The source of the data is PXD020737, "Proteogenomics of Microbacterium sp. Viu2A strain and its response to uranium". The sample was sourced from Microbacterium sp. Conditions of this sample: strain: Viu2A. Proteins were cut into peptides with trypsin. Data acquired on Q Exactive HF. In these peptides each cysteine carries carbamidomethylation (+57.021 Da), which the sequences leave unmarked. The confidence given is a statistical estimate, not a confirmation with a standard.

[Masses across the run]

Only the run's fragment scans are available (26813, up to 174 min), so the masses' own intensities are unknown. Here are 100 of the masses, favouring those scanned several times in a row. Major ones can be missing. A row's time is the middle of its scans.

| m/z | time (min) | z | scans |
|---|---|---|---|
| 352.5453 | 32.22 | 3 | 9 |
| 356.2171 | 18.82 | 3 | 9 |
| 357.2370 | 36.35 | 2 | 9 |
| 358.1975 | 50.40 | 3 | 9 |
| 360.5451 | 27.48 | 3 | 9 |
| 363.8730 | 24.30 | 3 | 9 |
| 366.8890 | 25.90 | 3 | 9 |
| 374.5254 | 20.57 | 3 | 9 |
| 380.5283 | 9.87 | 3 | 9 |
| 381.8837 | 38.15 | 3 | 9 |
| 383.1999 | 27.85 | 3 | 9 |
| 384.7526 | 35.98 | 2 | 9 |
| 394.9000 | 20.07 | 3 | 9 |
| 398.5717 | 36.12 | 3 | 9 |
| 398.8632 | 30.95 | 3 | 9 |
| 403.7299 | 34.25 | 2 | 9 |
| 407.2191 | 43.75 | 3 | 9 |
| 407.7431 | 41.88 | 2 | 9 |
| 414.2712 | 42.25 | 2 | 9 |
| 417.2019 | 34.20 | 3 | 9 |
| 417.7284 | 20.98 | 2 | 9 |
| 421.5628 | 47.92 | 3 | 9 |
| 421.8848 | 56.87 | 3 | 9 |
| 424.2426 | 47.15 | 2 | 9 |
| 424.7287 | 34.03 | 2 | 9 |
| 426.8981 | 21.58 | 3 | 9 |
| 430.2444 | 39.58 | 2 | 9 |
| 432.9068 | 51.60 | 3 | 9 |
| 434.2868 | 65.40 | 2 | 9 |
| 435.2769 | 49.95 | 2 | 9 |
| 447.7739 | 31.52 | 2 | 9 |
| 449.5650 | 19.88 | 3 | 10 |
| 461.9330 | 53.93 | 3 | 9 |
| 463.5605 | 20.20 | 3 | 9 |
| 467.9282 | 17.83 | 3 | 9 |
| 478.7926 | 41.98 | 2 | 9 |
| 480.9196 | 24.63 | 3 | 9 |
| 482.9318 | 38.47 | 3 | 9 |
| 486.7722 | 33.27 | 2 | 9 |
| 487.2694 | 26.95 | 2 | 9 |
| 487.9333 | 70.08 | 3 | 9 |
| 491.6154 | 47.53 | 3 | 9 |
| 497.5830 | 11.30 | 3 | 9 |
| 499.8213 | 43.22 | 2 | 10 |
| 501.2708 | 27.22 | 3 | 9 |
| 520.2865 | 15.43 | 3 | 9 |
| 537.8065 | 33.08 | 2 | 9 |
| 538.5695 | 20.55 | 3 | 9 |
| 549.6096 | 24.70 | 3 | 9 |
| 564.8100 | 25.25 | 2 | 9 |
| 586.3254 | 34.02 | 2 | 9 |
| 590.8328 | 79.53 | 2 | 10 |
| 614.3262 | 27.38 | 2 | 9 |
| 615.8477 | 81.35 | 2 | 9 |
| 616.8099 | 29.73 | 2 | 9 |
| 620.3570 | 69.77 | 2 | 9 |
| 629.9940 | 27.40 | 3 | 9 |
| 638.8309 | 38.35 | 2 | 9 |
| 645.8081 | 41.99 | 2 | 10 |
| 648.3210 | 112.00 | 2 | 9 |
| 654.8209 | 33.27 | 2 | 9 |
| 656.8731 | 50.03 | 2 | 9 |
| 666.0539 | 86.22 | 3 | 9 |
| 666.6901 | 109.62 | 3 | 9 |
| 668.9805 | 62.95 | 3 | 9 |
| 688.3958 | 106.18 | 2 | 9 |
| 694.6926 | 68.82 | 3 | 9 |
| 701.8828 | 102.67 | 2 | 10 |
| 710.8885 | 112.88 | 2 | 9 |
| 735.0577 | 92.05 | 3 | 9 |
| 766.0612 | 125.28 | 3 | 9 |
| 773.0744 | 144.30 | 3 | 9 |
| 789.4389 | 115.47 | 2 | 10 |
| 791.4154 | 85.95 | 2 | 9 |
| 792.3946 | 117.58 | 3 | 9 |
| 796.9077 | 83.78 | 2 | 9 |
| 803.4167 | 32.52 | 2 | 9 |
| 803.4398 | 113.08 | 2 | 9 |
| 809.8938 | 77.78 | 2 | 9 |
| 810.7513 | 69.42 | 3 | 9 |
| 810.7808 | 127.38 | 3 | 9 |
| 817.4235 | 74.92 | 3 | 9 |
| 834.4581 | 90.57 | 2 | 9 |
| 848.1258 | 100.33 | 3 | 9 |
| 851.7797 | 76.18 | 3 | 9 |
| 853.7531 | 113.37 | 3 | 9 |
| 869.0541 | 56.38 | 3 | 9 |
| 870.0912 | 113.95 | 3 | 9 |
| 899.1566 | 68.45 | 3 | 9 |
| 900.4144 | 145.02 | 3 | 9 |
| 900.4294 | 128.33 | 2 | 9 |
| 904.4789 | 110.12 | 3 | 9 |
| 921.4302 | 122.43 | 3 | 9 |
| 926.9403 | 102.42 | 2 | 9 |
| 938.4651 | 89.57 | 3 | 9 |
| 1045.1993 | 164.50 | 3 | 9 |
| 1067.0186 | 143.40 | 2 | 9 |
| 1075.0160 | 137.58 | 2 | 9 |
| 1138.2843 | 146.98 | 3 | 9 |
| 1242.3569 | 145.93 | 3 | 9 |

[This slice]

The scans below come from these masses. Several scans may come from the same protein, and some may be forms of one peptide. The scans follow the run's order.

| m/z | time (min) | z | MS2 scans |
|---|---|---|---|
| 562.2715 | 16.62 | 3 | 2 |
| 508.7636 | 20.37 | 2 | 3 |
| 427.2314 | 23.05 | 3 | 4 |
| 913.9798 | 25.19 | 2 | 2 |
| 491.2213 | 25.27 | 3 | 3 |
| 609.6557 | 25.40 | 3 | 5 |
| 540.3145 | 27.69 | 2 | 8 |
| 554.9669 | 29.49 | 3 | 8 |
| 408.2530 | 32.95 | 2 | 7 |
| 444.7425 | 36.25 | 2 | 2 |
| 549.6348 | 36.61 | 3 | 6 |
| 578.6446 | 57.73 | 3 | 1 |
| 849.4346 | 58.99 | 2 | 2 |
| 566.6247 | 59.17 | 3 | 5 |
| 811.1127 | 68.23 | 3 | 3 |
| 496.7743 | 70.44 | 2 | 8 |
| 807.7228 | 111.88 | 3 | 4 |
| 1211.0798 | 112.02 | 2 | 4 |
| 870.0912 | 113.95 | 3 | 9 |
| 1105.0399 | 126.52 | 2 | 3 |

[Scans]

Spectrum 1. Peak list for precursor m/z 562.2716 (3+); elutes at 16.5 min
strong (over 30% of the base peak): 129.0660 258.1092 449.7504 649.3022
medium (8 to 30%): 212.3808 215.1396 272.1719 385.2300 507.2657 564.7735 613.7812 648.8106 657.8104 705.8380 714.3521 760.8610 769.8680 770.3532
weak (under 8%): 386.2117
Identified fragments:
| m/z | ion |
|---|---|
| 272.1719 | y2 +PR |
| 386.2117 | y3 +N |
| 385.2300 | y6^2+ +RAR |
| 449.7504 | y7^2+ +E |
| 507.2657 | y8^2+ +D |
| 564.7735 | y9^2+ +D |
| 657.8104 | y11^2+ +AD |
| 714.3521 | y12^2+ +L |
| 129.0660 | b2 +GA |
| 258.1092 | b3 +E |
| 613.7812 | y10-NH3^2+ |
| 648.8106 | y11-H2O^2+ |
| 649.3022 | y11-NH3^2+ |
| 705.8380 | y12-NH3^2+ |
| 769.8680 | y13-H2O^2+ |
| 770.3532 | y13-NH3^2+ |
Hits:
* GAELADDDERARNPR, secure, 99%
Source protein: 16S rRNA (Cytosine(1402)-N(4))-methyltransferase RsmH (rsmH, A0ACD4BA88, Microbacterium maritypicum)

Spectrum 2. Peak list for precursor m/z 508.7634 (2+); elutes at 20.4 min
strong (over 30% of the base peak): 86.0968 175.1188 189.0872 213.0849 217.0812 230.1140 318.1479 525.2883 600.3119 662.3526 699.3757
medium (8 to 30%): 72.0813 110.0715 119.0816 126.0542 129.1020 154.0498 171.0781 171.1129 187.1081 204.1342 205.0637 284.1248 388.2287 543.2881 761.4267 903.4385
Identified fragments:
| m/z | ion |
|---|---|
| 204.1342 | y2 +GK |
| 543.2881 | y6 |
| 600.3119 | y7 +G |
| 699.3757 | y8 +V |
| 903.4385 | y10 +GM[Oxidation] |
| 171.1129 | b2 +IG |
| 318.1479 | b3 +M[Oxidation] |
| 129.1020 | y1-H2O |
| 187.1081 | y2-NH3 |
| 72.0813 | immonium V |
| 86.0968 | immonium L/I |
Hits:
* IGM[Oxidation]VGPNGAGK, secure, 99%
Source protein: Energy-dependent translational throttle protein EttA (ettA, A0ACD4B1E5, Microbacterium maritypicum)

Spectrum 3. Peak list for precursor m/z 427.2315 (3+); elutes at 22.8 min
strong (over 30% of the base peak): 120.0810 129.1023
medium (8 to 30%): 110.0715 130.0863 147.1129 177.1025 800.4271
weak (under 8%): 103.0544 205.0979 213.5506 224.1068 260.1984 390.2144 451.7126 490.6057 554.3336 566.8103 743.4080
Identified fragments:
| m/z | ion |
|---|---|
| 147.1129 | y1 +K |
| 743.4080 | y6 |
| 800.4271 | y7 +G |
| 566.8103 | y10^2+ +GFK |
| 205.0979 | b2 +FG |
| 129.1023 | y1-H2O |
| 130.0863 | y1-NH3 |
| 177.1025 | a2 |
| 390.2144 | int. GFKG |
| 120.0810 | immonium F |
Hits:
* FGFKGPDQQKK, secure, 99%
Source protein: Energy-dependent translational throttle protein EttA (ettA, A0ACD4B1E5, Microbacterium maritypicum)

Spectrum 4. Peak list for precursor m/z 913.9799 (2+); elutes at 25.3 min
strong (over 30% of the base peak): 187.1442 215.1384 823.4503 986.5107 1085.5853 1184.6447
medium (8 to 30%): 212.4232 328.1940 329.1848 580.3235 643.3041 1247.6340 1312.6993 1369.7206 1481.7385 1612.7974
Identified fragments:
| m/z | ion |
|---|---|
| 580.3235 | y5 |
| 823.4503 | y7 +SR |
| 986.5107 | y8 +Y |
| 1085.5853 | y9 +V |
| 1184.6447 | y10 +V |
| 1312.6993 | y11 +Q |
| 1369.7206 | y12 +G |
| 1612.7974 | y14 +EN |
| 215.1384 | b2 +TI |
| 643.3041 | b6 |
| 1247.6340 | b11 |
| 1481.7385 | b13 +PH |
| 328.1940 | y3-H2O |
| 329.1848 | y3-NH3 |
| 187.1442 | a2 |
Hits:
* TIENGQVVYSRPHQAK, secure, 99%
Source protein: 50S ribosomal protein L32 (rpmF, A0ACD4B1I9, Microbacterium maritypicum)

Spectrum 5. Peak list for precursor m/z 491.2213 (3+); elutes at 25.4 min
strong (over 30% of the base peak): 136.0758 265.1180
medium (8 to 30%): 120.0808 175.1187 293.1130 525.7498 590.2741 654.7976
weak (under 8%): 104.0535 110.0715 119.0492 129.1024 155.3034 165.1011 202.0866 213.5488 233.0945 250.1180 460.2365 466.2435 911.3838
Identified fragments:
| m/z | ion |
|---|---|
| 175.1187 | y1 +R |
| 460.2365 | y8^2+ |
| 525.7498 | y9^2+ +M |
| 590.2741 | y10^2+ +E |
| 654.7976 | y11^2+ +E |
| 293.1130 | b2 +YE |
| 265.1180 | a2 |
| 104.0535 | immonium M |
| 136.0758 | immonium Y |
Hits:
* YEEMASEAERTR, probable, 85%
* YEEM[Oxidation]AAEAERTR, outside chance, 5%
Different peptides fit this precursor.
Source protein: Energy-dependent translational throttle protein EttA (ettA, A0ACD4B1E5, Microbacterium maritypicum)

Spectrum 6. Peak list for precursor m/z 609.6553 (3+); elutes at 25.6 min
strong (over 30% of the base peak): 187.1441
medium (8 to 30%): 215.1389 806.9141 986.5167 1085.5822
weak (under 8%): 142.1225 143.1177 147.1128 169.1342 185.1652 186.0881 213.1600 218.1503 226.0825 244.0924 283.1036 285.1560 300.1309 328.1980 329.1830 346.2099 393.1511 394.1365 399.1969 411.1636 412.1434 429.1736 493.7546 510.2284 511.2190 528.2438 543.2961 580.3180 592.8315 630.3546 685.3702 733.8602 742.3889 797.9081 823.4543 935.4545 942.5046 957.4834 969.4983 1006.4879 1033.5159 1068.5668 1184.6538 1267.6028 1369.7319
The same neutral mass as scan 4, in a different charge state and at about the same time. Shared peaks include scan 4's b2, y5, y7, y8, y9, y10 and y12.
Identified fragments:
| m/z | ion |
|---|---|
| 147.1128 | y1 +K |
| 218.1503 | y2 +A |
| 346.2099 | y3 +Q |
| 580.3180 | y5 +PH |
| 823.4543 | y7 +SR |
| 986.5167 | y8 +Y |
| 1085.5822 | y9 +V |
| 543.2961 | y9^2+ |
| 1184.6538 | y10 +V |
| 592.8315 | y10^2+ |
| 1369.7319 | y12 +GQ |
| 685.3702 | y12^2+ |
| 742.3889 | y13^2+ +N |
| 806.9141 | y14^2+ +E |
| 215.1389 | b2 +TI |
| 328.1980 | y3-H2O |
| 329.1830 | y3-NH3 |
| 969.4983 | y8-NH3 |
| 1068.5668 | y9-NH3 |
| 797.9081 | y14-H2O^2+ |
| 187.1441 | a2 |
| 186.0881 | int. GQ |
| 226.0825 | int. EN-H2O |
| 244.0924 | int. EN |
| 285.1560 | int. GQV |
| 300.1309 | int. NGQ |
| 399.1969 | int. NGQV |
| 429.1736 | int. ENGQ |
Hits:
* TIENGQVVYSRPHQAK, secure, 99%
Source protein: 50S ribosomal protein L32 (rpmF, A0ACD4B1I9, Microbacterium maritypicum)

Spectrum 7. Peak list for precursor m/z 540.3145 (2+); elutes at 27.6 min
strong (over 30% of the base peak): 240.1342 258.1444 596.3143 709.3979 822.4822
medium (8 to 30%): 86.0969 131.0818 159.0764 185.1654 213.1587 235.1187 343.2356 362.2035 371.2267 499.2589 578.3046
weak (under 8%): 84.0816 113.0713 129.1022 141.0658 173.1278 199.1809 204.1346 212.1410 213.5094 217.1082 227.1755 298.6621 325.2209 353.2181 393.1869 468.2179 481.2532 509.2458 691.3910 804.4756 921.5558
Identified fragments:
| m/z | ion |
|---|---|
| 204.1346 | y2 +GK |
| 362.2035 | y4 +GT |
| 499.2589 | y5 +H |
| 596.3143 | y6 +P |
| 298.6621 | y6^2+ |
| 709.3979 | y7 +L |
| 822.4822 | y8 +I |
| 921.5558 | y9 +V |
| 159.0764 | b2 +GT |
| 258.1444 | b3 +V |
| 371.2267 | b4 +I |
| 129.1022 | y1-H2O |
| 481.2532 | y5-H2O |
| 578.3046 | y6-H2O |
| 691.3910 | y7-H2O |
| 804.4756 | y8-H2O |
| 141.0658 | b2-H2O |
| 240.1342 | b3-H2O |
| 353.2181 | b4-H2O |
| 131.0818 | a2 |
| 343.2356 | a4 |
| 185.1654 | int. VI-CO |
| 199.1809 | int. IL-CO |
| 213.1587 | int. VI |
| 227.1755 | int. IL |
| 235.1187 | int. PH |
| 393.1869 | int. PHGT |
| 84.0816 | immonium K-NH3 |
| 86.0969 | immonium L/I |
Hits:
* GTVILPHGTGK, secure, 99%
Source protein: 50S ribosomal protein L1 (rplA, A0ACD4B4H9, Microbacterium maritypicum)

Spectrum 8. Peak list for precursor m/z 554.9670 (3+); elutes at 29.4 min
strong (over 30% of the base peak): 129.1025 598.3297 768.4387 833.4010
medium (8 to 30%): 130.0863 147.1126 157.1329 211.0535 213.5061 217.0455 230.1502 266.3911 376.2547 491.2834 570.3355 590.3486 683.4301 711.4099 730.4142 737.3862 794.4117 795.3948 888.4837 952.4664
Identified fragments:
| m/z | ion |
|---|---|
| 147.1126 | y1 +K |
| 376.2547 | y3 +TK |
| 491.2834 | y4 +D |
| 590.3486 | y5 +V |
| 737.3862 | y6 +M[Oxidation] |
| 794.4117 | y7 +G |
| 952.4664 | y9 +GT |
| 598.3297 | b5 |
| 711.4099 | b6 +L |
| 768.4387 | b7 +G |
| 129.1025 | y1-H2O |
| 130.0863 | y1-NH3 |
| 157.1329 | a2 |
| 570.3355 | a5 |
| 230.1502 | int. TK |
Hits:
* ALREQLGTGM[Oxidation]VDTKK, secure, 99%
Source protein: Translation elongation factor Ts (tsf, A0ACD4B1G6, Microbacterium maritypicum)

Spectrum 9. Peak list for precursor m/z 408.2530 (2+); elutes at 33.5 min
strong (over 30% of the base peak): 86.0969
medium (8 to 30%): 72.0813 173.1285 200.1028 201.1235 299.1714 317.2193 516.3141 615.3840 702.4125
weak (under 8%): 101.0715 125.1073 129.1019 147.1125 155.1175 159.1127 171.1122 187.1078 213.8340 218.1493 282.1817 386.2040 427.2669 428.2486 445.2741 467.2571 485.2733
Identified fragments:
| m/z | ion |
|---|---|
| 147.1125 | y1 +K |
| 218.1493 | y2 +A |
| 317.2193 | y3 +V |
| 445.2741 | y4 +Q |
| 516.3141 | y5 +A |
| 615.3840 | y6 +V |
| 702.4125 | y7 +S |
| 201.1235 | b2 +LS |
| 129.1019 | y1-H2O |
| 427.2669 | y4-H2O |
| 428.2486 | y4-NH3 |
| 282.1817 | b3-H2O |
| 173.1285 | a2 |
| 159.1127 | int. SV-CO |
| 171.1122 | int. VA |
| 187.1078 | int. SV |
| 200.1028 | int. AQ |
| 299.1714 | int. VAQ |
| 386.2040 | int. SVAQ |
| 72.0813 | immonium V |
| 86.0969 | immonium L/I |
| 101.0715 | immonium Q |
Hits:
* LSVAQVAK, secure, 99%
Source protein: Translation elongation factor Ts (tsf, A0ACD4B1G6, Microbacterium maritypicum)

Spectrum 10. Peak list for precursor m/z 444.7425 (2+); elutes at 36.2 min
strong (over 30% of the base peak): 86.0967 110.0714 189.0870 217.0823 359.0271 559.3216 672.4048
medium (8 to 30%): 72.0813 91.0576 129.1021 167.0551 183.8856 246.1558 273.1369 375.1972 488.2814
Identified fragments:
| m/z | ion |
|---|---|
| 246.1558 | y2 +AR |
| 375.1972 | y3 +E |
| 488.2814 | y4 +L |
| 559.3216 | y5 +A |
| 672.4048 | y6 +I |
| 217.0823 | b2 +SE |
| 189.0870 | a2 |
| 86.0967 | immonium L/I |
Hits:
* SEIALEAR, secure, 99%
Source protein: Betaine/proline/choline family ABC transporter ATP-binding protein (NMQ05_00690, A0ACD4B6F9, Microbacterium maritypicum)

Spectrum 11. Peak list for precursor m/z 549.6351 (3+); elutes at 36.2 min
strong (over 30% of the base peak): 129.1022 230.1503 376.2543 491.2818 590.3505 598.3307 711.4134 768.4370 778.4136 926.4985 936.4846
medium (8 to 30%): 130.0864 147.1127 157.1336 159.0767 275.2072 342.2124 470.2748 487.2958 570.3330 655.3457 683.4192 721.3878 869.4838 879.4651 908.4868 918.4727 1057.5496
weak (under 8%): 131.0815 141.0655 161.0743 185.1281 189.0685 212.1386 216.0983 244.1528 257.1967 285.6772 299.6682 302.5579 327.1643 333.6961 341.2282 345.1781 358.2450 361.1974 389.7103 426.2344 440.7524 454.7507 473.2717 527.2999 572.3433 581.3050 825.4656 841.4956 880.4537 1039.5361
Relative to scan 8, this peptide measures about 16.00 Da lighter. Recurring here: scan 8's b5, b6, b7, y1, y3, y4 and y5. Shifted by that mass: that scan's y6 to 721.3878, y7 to 778.4136, y9 to 936.4846.
Identified fragments:
| m/z | ion |
|---|---|
| 147.1127 | y1 +K |
| 275.2072 | y2 +K |
| 376.2543 | y3 +T |
| 491.2818 | y4 +D |
| 590.3505 | y5 +V |
| 721.3878 | y6 +M |
| 361.1974 | y6^2+ |
| 778.4136 | y7 +G |
| 389.7103 | y7^2+ |
| 879.4651 | y8 +T |
| 936.4846 | y9 +G |
| 185.1281 | b2 +AL |
| 341.2282 | b3 +R |
| 470.2748 | b4 +E |
| 598.3307 | b5 +Q |
| 299.6682 | b5^2+ |
| 711.4134 | b6 +L |
| 768.4370 | b7 +G |
| 869.4838 | b8 +T |
| 926.4985 | b9 +G |
| 1057.5496 | b10 +M |
| 129.1022 | y1-H2O |
| 130.0864 | y1-NH3 |
| 257.1967 | y2-H2O |
| 358.2450 | y3-H2O |
| 473.2717 | y4-H2O |
| 572.3433 | y5-H2O |
| 918.4727 | y9-H2O |
| 581.3050 | b5-NH3 |
| 426.2344 | b8-H2O^2+ |
| 908.4868 | b9-H2O |
| 454.7507 | b9-H2O^2+ |
| 1039.5361 | b10-H2O |
| 157.1336 | a2 |
| 570.3330 | a5 |
| 683.4192 | a6 |
| 131.0815 | int. GT-CO |
| 141.0655 | int. GT-H2O |
| 159.0767 | int. GT |
| 161.0743 | int. GM-CO |
| 189.0685 | int. GM |
| 212.1386 | int. TK-H2O |
| 216.0983 | int. GTG |
| 230.1503 | int. TK |
| 327.1643 | int. DTK-H2O |
| 345.1781 | int. DTK |
Hits:
* ALREQLGTGMVDTKK, secure, 99%
Source protein: Translation elongation factor Ts (tsf, A0ACD4B1G6, Microbacterium maritypicum)

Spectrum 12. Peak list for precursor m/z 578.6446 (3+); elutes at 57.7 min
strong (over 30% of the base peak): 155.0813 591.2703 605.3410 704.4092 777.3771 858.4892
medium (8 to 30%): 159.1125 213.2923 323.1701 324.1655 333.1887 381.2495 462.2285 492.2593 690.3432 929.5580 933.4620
Identified fragments:
| m/z | ion |
|---|---|
| 333.1887 | y3 +TGR |
| 462.2285 | y4 +E |
| 591.2703 | y5 +E |
| 690.3432 | y6 +V |
| 777.3771 | y7 +S |
| 933.4620 | y9 +GV |
| 324.1655 | b3 +SVH |
| 492.2593 | b5 +PA |
| 605.3410 | b6 +L |
| 704.4092 | b7 +V |
| 858.4892 | b9 +PG |
| 159.1125 | a2 |
| 155.0813 | int. PG |
| 381.2495 | int. PALV |
Hits:
* SVHPALVPGVSVEETGR, secure, 99%
Source protein: BCCT family transporter (F6W70_10890, A0AAD3X071, Microbacterium maritypicum)

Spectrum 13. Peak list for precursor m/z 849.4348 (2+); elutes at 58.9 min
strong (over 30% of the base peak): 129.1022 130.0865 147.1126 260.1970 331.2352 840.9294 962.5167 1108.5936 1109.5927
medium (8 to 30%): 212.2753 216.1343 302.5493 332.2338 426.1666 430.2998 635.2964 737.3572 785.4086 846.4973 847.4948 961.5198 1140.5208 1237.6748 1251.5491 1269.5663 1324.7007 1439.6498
Identified fragments:
| m/z | ion |
|---|---|
| 147.1126 | y1 +K |
| 260.1970 | y2 +L |
| 331.2352 | y3 +A |
| 430.2998 | y4 +V |
| 846.4973 | y8 |
| 961.5198 | y9 +D |
| 1108.5936 | y10 +F |
| 737.3572 | b7 |
| 129.1022 | y1-H2O |
| 130.0865 | y1-NH3 |
| 1251.5491 | b12-NH3 |
| 840.9294 | prec-NH3^2+ |
| 216.1343 | int. SK |
Hits:
* ETGSSKFDSTVEVALK, probable, 90%
Source protein: 50S ribosomal protein L1 (rplA, A0ACD4B4H9, Microbacterium maritypicum)

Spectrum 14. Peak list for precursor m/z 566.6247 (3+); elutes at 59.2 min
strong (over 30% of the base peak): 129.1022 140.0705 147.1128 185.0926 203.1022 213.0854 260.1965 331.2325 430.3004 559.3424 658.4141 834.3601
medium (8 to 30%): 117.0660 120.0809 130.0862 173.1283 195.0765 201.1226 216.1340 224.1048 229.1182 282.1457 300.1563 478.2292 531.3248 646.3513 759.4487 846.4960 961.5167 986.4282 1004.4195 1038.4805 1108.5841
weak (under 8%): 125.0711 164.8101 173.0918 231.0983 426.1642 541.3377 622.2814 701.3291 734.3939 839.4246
The same neutral mass as scan 13, in a different charge state and at about the same time. Recurring here: that scan's y1, y2, y3, y4, y8, y9 and y10.
Identified fragments:
| m/z | ion |
|---|---|
| 147.1128 | y1 +K |
| 260.1965 | y2 +L |
| 331.2325 | y3 +A |
| 430.3004 | y4 +V |
| 559.3424 | y5 +E |
| 658.4141 | y6 +V |
| 759.4487 | y7 +T |
| 846.4960 | y8 +S |
| 961.5167 | y9 +D |
| 1108.5841 | y10 +F |
| 734.3939 | y14^2+ |
| 231.0983 | b2 +ET |
| 129.1022 | y1-H2O |
| 130.0862 | y1-NH3 |
| 541.3377 | y5-H2O |
| 213.0854 | b2-H2O |
| 834.3601 | b8-H2O |
| 203.1022 | a2 |
| 173.1283 | int. TV-CO |
| 201.1226 | int. TV |
| 216.1340 | int. SK |
| 229.1182 | int. VE |
| 282.1457 | int. EVA-H2O |
| 300.1563 | int. EVA |
| 478.2292 | int. SKFD |
| 120.0809 | immonium F |
Hits:
* ETGSSKFDSTVEVALK, secure, 99%
Source protein: 50S ribosomal protein L1 (rplA, A0ACD4B4H9, Microbacterium maritypicum)

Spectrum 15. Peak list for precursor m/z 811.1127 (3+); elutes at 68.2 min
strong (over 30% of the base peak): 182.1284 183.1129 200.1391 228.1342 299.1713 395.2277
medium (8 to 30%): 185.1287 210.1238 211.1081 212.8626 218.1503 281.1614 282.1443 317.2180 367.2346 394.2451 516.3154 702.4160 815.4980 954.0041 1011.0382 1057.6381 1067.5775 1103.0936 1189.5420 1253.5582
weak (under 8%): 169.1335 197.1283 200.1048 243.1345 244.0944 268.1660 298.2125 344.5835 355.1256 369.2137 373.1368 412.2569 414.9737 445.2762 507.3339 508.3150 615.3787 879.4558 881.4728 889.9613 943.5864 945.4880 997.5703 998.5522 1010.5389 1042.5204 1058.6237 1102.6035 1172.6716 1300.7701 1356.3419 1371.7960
Relative to scan 9, this peptide measures about 1615.82 Da heavier. Shared peaks include scan 9's y2, y3, y4, y5, y6 and y7.
Identified fragments:
| m/z | ion |
|---|---|
| 218.1503 | y2 +AK |
| 317.2180 | y3 +V |
| 445.2762 | y4 +Q |
| 516.3154 | y5 +A |
| 615.3787 | y6 +V |
| 702.4160 | y7 +S |
| 815.4980 | y8 +L |
| 943.5864 | y9 +K |
| 1057.6381 | y10 +N |
| 1172.6716 | y11 +D |
| 1300.7701 | y12 +K |
| 1371.7960 | y13 +A |
| 954.0041 | y17^2+ |
| 1010.5389 | y18^2+ +L |
| 1102.6035 | y20^2+ +AL |
| 228.1342 | b2 +QV |
| 299.1713 | b3 +A |
| 412.2569 | b4 +L |
| 945.4880 | y17-NH3^2+ |
| 210.1238 | b2-H2O |
| 211.1081 | b2-NH3 |
| 281.1614 | b3-H2O |
| 282.1443 | b3-NH3 |
| 394.2451 | b4-H2O |
| 395.2277 | b4-NH3 |
| 507.3339 | b5-H2O |
| 508.3150 | b5-NH3 |
| 879.4558 | b8-H2O |
| 1042.5204 | b9-H2O |
| 200.1391 | a2 |
| 185.1287 | int. AL |
| 200.1048 | int. AQ |
| 243.1345 | int. LE |
| 244.0944 | int. QD |
| 298.2125 | int. ALL |
| 355.1256 | int. EQD-H2O |
| 373.1368 | int. EQD |
Hits:
* QVALLEQDYAKDNKLSVAQVAK, secure, 99%
Source protein: Translation elongation factor Ts (tsf, A0ACD4B1G6, Microbacterium maritypicum)

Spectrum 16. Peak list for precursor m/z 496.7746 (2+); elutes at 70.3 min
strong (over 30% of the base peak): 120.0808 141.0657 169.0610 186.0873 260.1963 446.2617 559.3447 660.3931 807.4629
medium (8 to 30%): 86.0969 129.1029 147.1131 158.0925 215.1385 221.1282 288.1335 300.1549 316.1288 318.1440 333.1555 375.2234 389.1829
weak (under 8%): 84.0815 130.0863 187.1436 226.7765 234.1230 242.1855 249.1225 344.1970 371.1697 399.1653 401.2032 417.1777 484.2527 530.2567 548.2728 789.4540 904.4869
Identified fragments:
| m/z | ion |
|---|---|
| 147.1131 | y1 +K |
| 260.1963 | y2 +I |
| 375.2234 | y3 +D |
| 446.2617 | y4 +A |
| 559.3447 | y5 +I |
| 660.3931 | y6 +T |
| 807.4629 | y7 +F |
| 186.0873 | b2 +AN |
| 333.1555 | b3 +F |
| 129.1029 | y1-H2O |
| 130.0863 | y1-NH3 |
| 242.1855 | y2-H2O |
| 789.4540 | y7-H2O |
| 169.0610 | b2-NH3 |
| 316.1288 | b3-NH3 |
| 417.1777 | b4-NH3 |
| 530.2567 | b5-NH3 |
| 158.0925 | a2 |
| 187.1436 | int. TI-CO |
| 215.1385 | int. TI |
| 221.1282 | int. FT-CO |
| 249.1225 | int. FT |
| 300.1549 | int. IAD |
| 401.2032 | int. TIAD |
| 84.0815 | immonium K-NH3 |
| 86.0969 | immonium L/I |
| 120.0808 | immonium F |
Hits:
* ANFTIADIK, uncertain, 50%
* ANFTIADLK, uncertain, 50%
These differ only by I and L, which have the same mass.
Source protein: Translation elongation factor Ts (tsf, A0ACD4B1G6, Microbacterium maritypicum)

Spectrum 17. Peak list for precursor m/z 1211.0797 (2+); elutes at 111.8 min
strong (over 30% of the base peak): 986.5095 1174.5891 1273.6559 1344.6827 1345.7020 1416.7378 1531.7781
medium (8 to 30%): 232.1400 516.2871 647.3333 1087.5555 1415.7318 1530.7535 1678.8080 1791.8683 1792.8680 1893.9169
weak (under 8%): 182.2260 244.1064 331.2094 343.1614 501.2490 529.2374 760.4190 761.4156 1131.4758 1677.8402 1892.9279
Identified fragments:
| m/z | ion |
|---|---|
| 232.1400 | y2 +GR |
| 331.2094 | y3 +V |
| 516.2871 | y5 +GQ |
| 647.3333 | y6 +M |
| 760.4190 | y7 +L |
| 986.5095 | y9 +PE |
| 1087.5555 | y10 +T |
| 1174.5891 | y11 +S |
| 1273.6559 | y12 +V |
| 1344.6827 | y13 +A |
| 1415.7318 | y14 +A |
| 1530.7535 | y15 +D |
| 1677.8402 | y16 +F |
| 1791.8683 | y17 +N |
| 1892.9279 | y18 +T |
| 343.1614 | b4 |
| 529.2374 | b5 +W |
| 1131.4758 | b11-NH3 |
| 501.2490 | a5 |
| 244.1064 | int. GW |
| 1416.7378 | y14 13C |
Hits:
* VADGWTNFDAAVSTPELMGQVGR, secure, 99%
Source protein: 50S ribosomal protein L1 (rplA, A0ACD4B4H9, Microbacterium maritypicum)

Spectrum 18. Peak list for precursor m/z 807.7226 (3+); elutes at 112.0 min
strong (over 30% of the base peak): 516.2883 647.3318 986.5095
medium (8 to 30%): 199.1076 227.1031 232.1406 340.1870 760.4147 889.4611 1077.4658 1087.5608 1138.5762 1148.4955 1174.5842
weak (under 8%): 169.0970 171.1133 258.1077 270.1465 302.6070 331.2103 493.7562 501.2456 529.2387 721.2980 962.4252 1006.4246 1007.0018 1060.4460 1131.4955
The same neutral mass as scan 17, at another charge and at about the same time. The peaks in common include scan 17's y2, y3, y5, y6, y7, y9, y10 and y11.
Identified fragments:
| m/z | ion |
|---|---|
| 232.1406 | y2 +GR |
| 331.2103 | y3 +V |
| 516.2883 | y5 +GQ |
| 647.3318 | y6 +M |
| 760.4147 | y7 +L |
| 889.4611 | y8 +E |
| 986.5095 | y9 +P |
| 493.7562 | y9^2+ |
| 1087.5608 | y10 +T |
| 1174.5842 | y11 +S |
| 171.1133 | b2 +VA |
| 529.2387 | b5 +DGW |
| 1006.4246 | b9 |
| 1077.4658 | b10 +A |
| 1148.4955 | b11 +A |
| 1060.4460 | b10-NH3 |
| 1131.4955 | b11-NH3 |
| 501.2456 | a5 |
| 199.1076 | int. TP |
| 227.1031 | int. PE |
| 258.1077 | int. DAA |
| 340.1870 | int. PEL |
Hits:
* VADGWTNFDAAVSTPELMGQVGR, secure, 99%
Source protein: 50S ribosomal protein L1 (rplA, A0ACD4B4H9, Microbacterium maritypicum)

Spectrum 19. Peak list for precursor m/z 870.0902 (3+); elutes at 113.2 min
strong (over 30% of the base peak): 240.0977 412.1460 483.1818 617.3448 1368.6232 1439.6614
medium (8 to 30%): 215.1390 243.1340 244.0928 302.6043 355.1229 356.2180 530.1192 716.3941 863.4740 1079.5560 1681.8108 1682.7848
Identified fragments:
| m/z | ion |
|---|---|
| 617.3448 | y5 |
| 716.3941 | y6 +V |
| 863.4740 | y7 +F |
| 1079.5560 | y9 +TD |
| 1368.6232 | y11 +CE |
| 1439.6614 | y12 +A |
| 1681.8108 | y14 +EL |
| 240.0977 | b2-H2O |
| 355.1229 | b3-H2O |
| 412.1460 | b4-H2O |
| 483.1818 | b5-H2O |
| 215.1390 | int. TL |
| 243.1340 | int. IE |
| 244.0928 | int. QD |
| 356.2180 | int. LIE |
Hits:
* EQDGAVTLIELACETDFVAKNER, probable, 90%
Source protein: Translation elongation factor Ts (tsf, A0ACD4B1G6, Microbacterium maritypicum)

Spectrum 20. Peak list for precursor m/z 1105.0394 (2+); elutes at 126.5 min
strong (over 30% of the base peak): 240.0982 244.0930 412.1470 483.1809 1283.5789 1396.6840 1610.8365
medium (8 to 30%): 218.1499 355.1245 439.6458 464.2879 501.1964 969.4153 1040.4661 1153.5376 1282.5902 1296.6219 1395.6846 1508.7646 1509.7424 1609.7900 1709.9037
Identified fragments:
| m/z | ion |
|---|---|
| 218.1499 | y2 +AK |
| 464.2879 | y4 +FV |
| 969.4153 | y8 |
| 1040.4661 | y9 +A |
| 1153.5376 | y10 +L |
| 1282.5902 | y11 +E |
| 1395.6846 | y12 +I |
| 1508.7646 | y13 +L |
| 1609.7900 | y14 +T |
| 501.1964 | b5 |
| 240.0982 | b2-H2O |
| 355.1245 | b3-H2O |
| 412.1470 | b4-H2O |
| 483.1809 | b5-H2O |
| 244.0930 | int. QD |
Hits:
* EQDGAVTLIELACETDFVAK, secure, 99%
Source protein: Translation elongation factor Ts (tsf, A0ACD4B1G6, Microbacterium maritypicum)

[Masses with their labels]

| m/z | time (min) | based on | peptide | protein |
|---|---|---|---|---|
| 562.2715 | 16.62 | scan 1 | GAELADDDERARNPR | rsmH |
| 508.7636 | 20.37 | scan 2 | IGM[Oxidation]VGPNGAGK | ettA |
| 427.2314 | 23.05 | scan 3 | FGFKGPDQQKK | ettA |
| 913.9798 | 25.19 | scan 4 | TIENGQVVYSRPHQAK | rpmF |
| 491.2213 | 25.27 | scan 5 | YEEMASEAERTR | ettA |
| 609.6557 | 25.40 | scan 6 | TIENGQVVYSRPHQAK | rpmF |
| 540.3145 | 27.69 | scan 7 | GTVILPHGTGK | rplA |
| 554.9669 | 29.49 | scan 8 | ALREQLGTGM[Oxidation]VDTKK | tsf |
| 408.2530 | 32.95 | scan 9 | LSVAQVAK | tsf |
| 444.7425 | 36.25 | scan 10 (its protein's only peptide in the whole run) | SEIALEAR | Betaine/proline/choline family ABC transporter ATP-binding protein (A0ACD4B6F9) (rests on one peptide) |
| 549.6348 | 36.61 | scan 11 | ALREQLGTGMVDTKK | tsf |
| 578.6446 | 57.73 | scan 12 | SVHPALVPGVSVEETGR | BCCT family transporter (A0AAD3X071) |
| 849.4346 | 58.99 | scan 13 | ETGSSKFDSTVEVALK | rplA |
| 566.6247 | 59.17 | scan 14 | ETGSSKFDSTVEVALK | rplA |
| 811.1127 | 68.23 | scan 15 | QVALLEQDYAKDNKLSVAQVAK | tsf |
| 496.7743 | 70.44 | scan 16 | ANFTIADIK (I or L uncertain) | tsf |
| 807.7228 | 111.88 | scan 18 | VADGWTNFDAAVSTPELMGQVGR | rplA |
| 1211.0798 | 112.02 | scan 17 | VADGWTNFDAAVSTPELMGQVGR | rplA |
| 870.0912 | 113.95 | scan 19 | EQDGAVTLIELACETDFVAKNER | tsf |
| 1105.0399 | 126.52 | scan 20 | EQDGAVTLIELACETDFVAK | tsf |

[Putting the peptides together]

- Scans 2, 3 and 5: 3 peptides of Energy-dependent translational throttle protein EttA (ettA, A0ACD4B1E5, Microbacterium maritypicum). These scans cover residues 34-44, 292-303 and 430-440 of its 559 residues.
- Scans 7, 13, 14, 17 and 18: 3 peptides of 50S ribosomal protein L1 (rplA, A0ACD4B4H9, Microbacterium maritypicum). These scans cover residues 32-47, 61-71 and 104-126 of its 229 residues.
- Scans 8, 9, 11, 15, 16, 19 and 20: 6 peptides of Translation elongation factor Ts (tsf, A0ACD4B1G6, Microbacterium maritypicum). These scans cover residues 2-25, 66-88 and 238-259 of its 275 residues.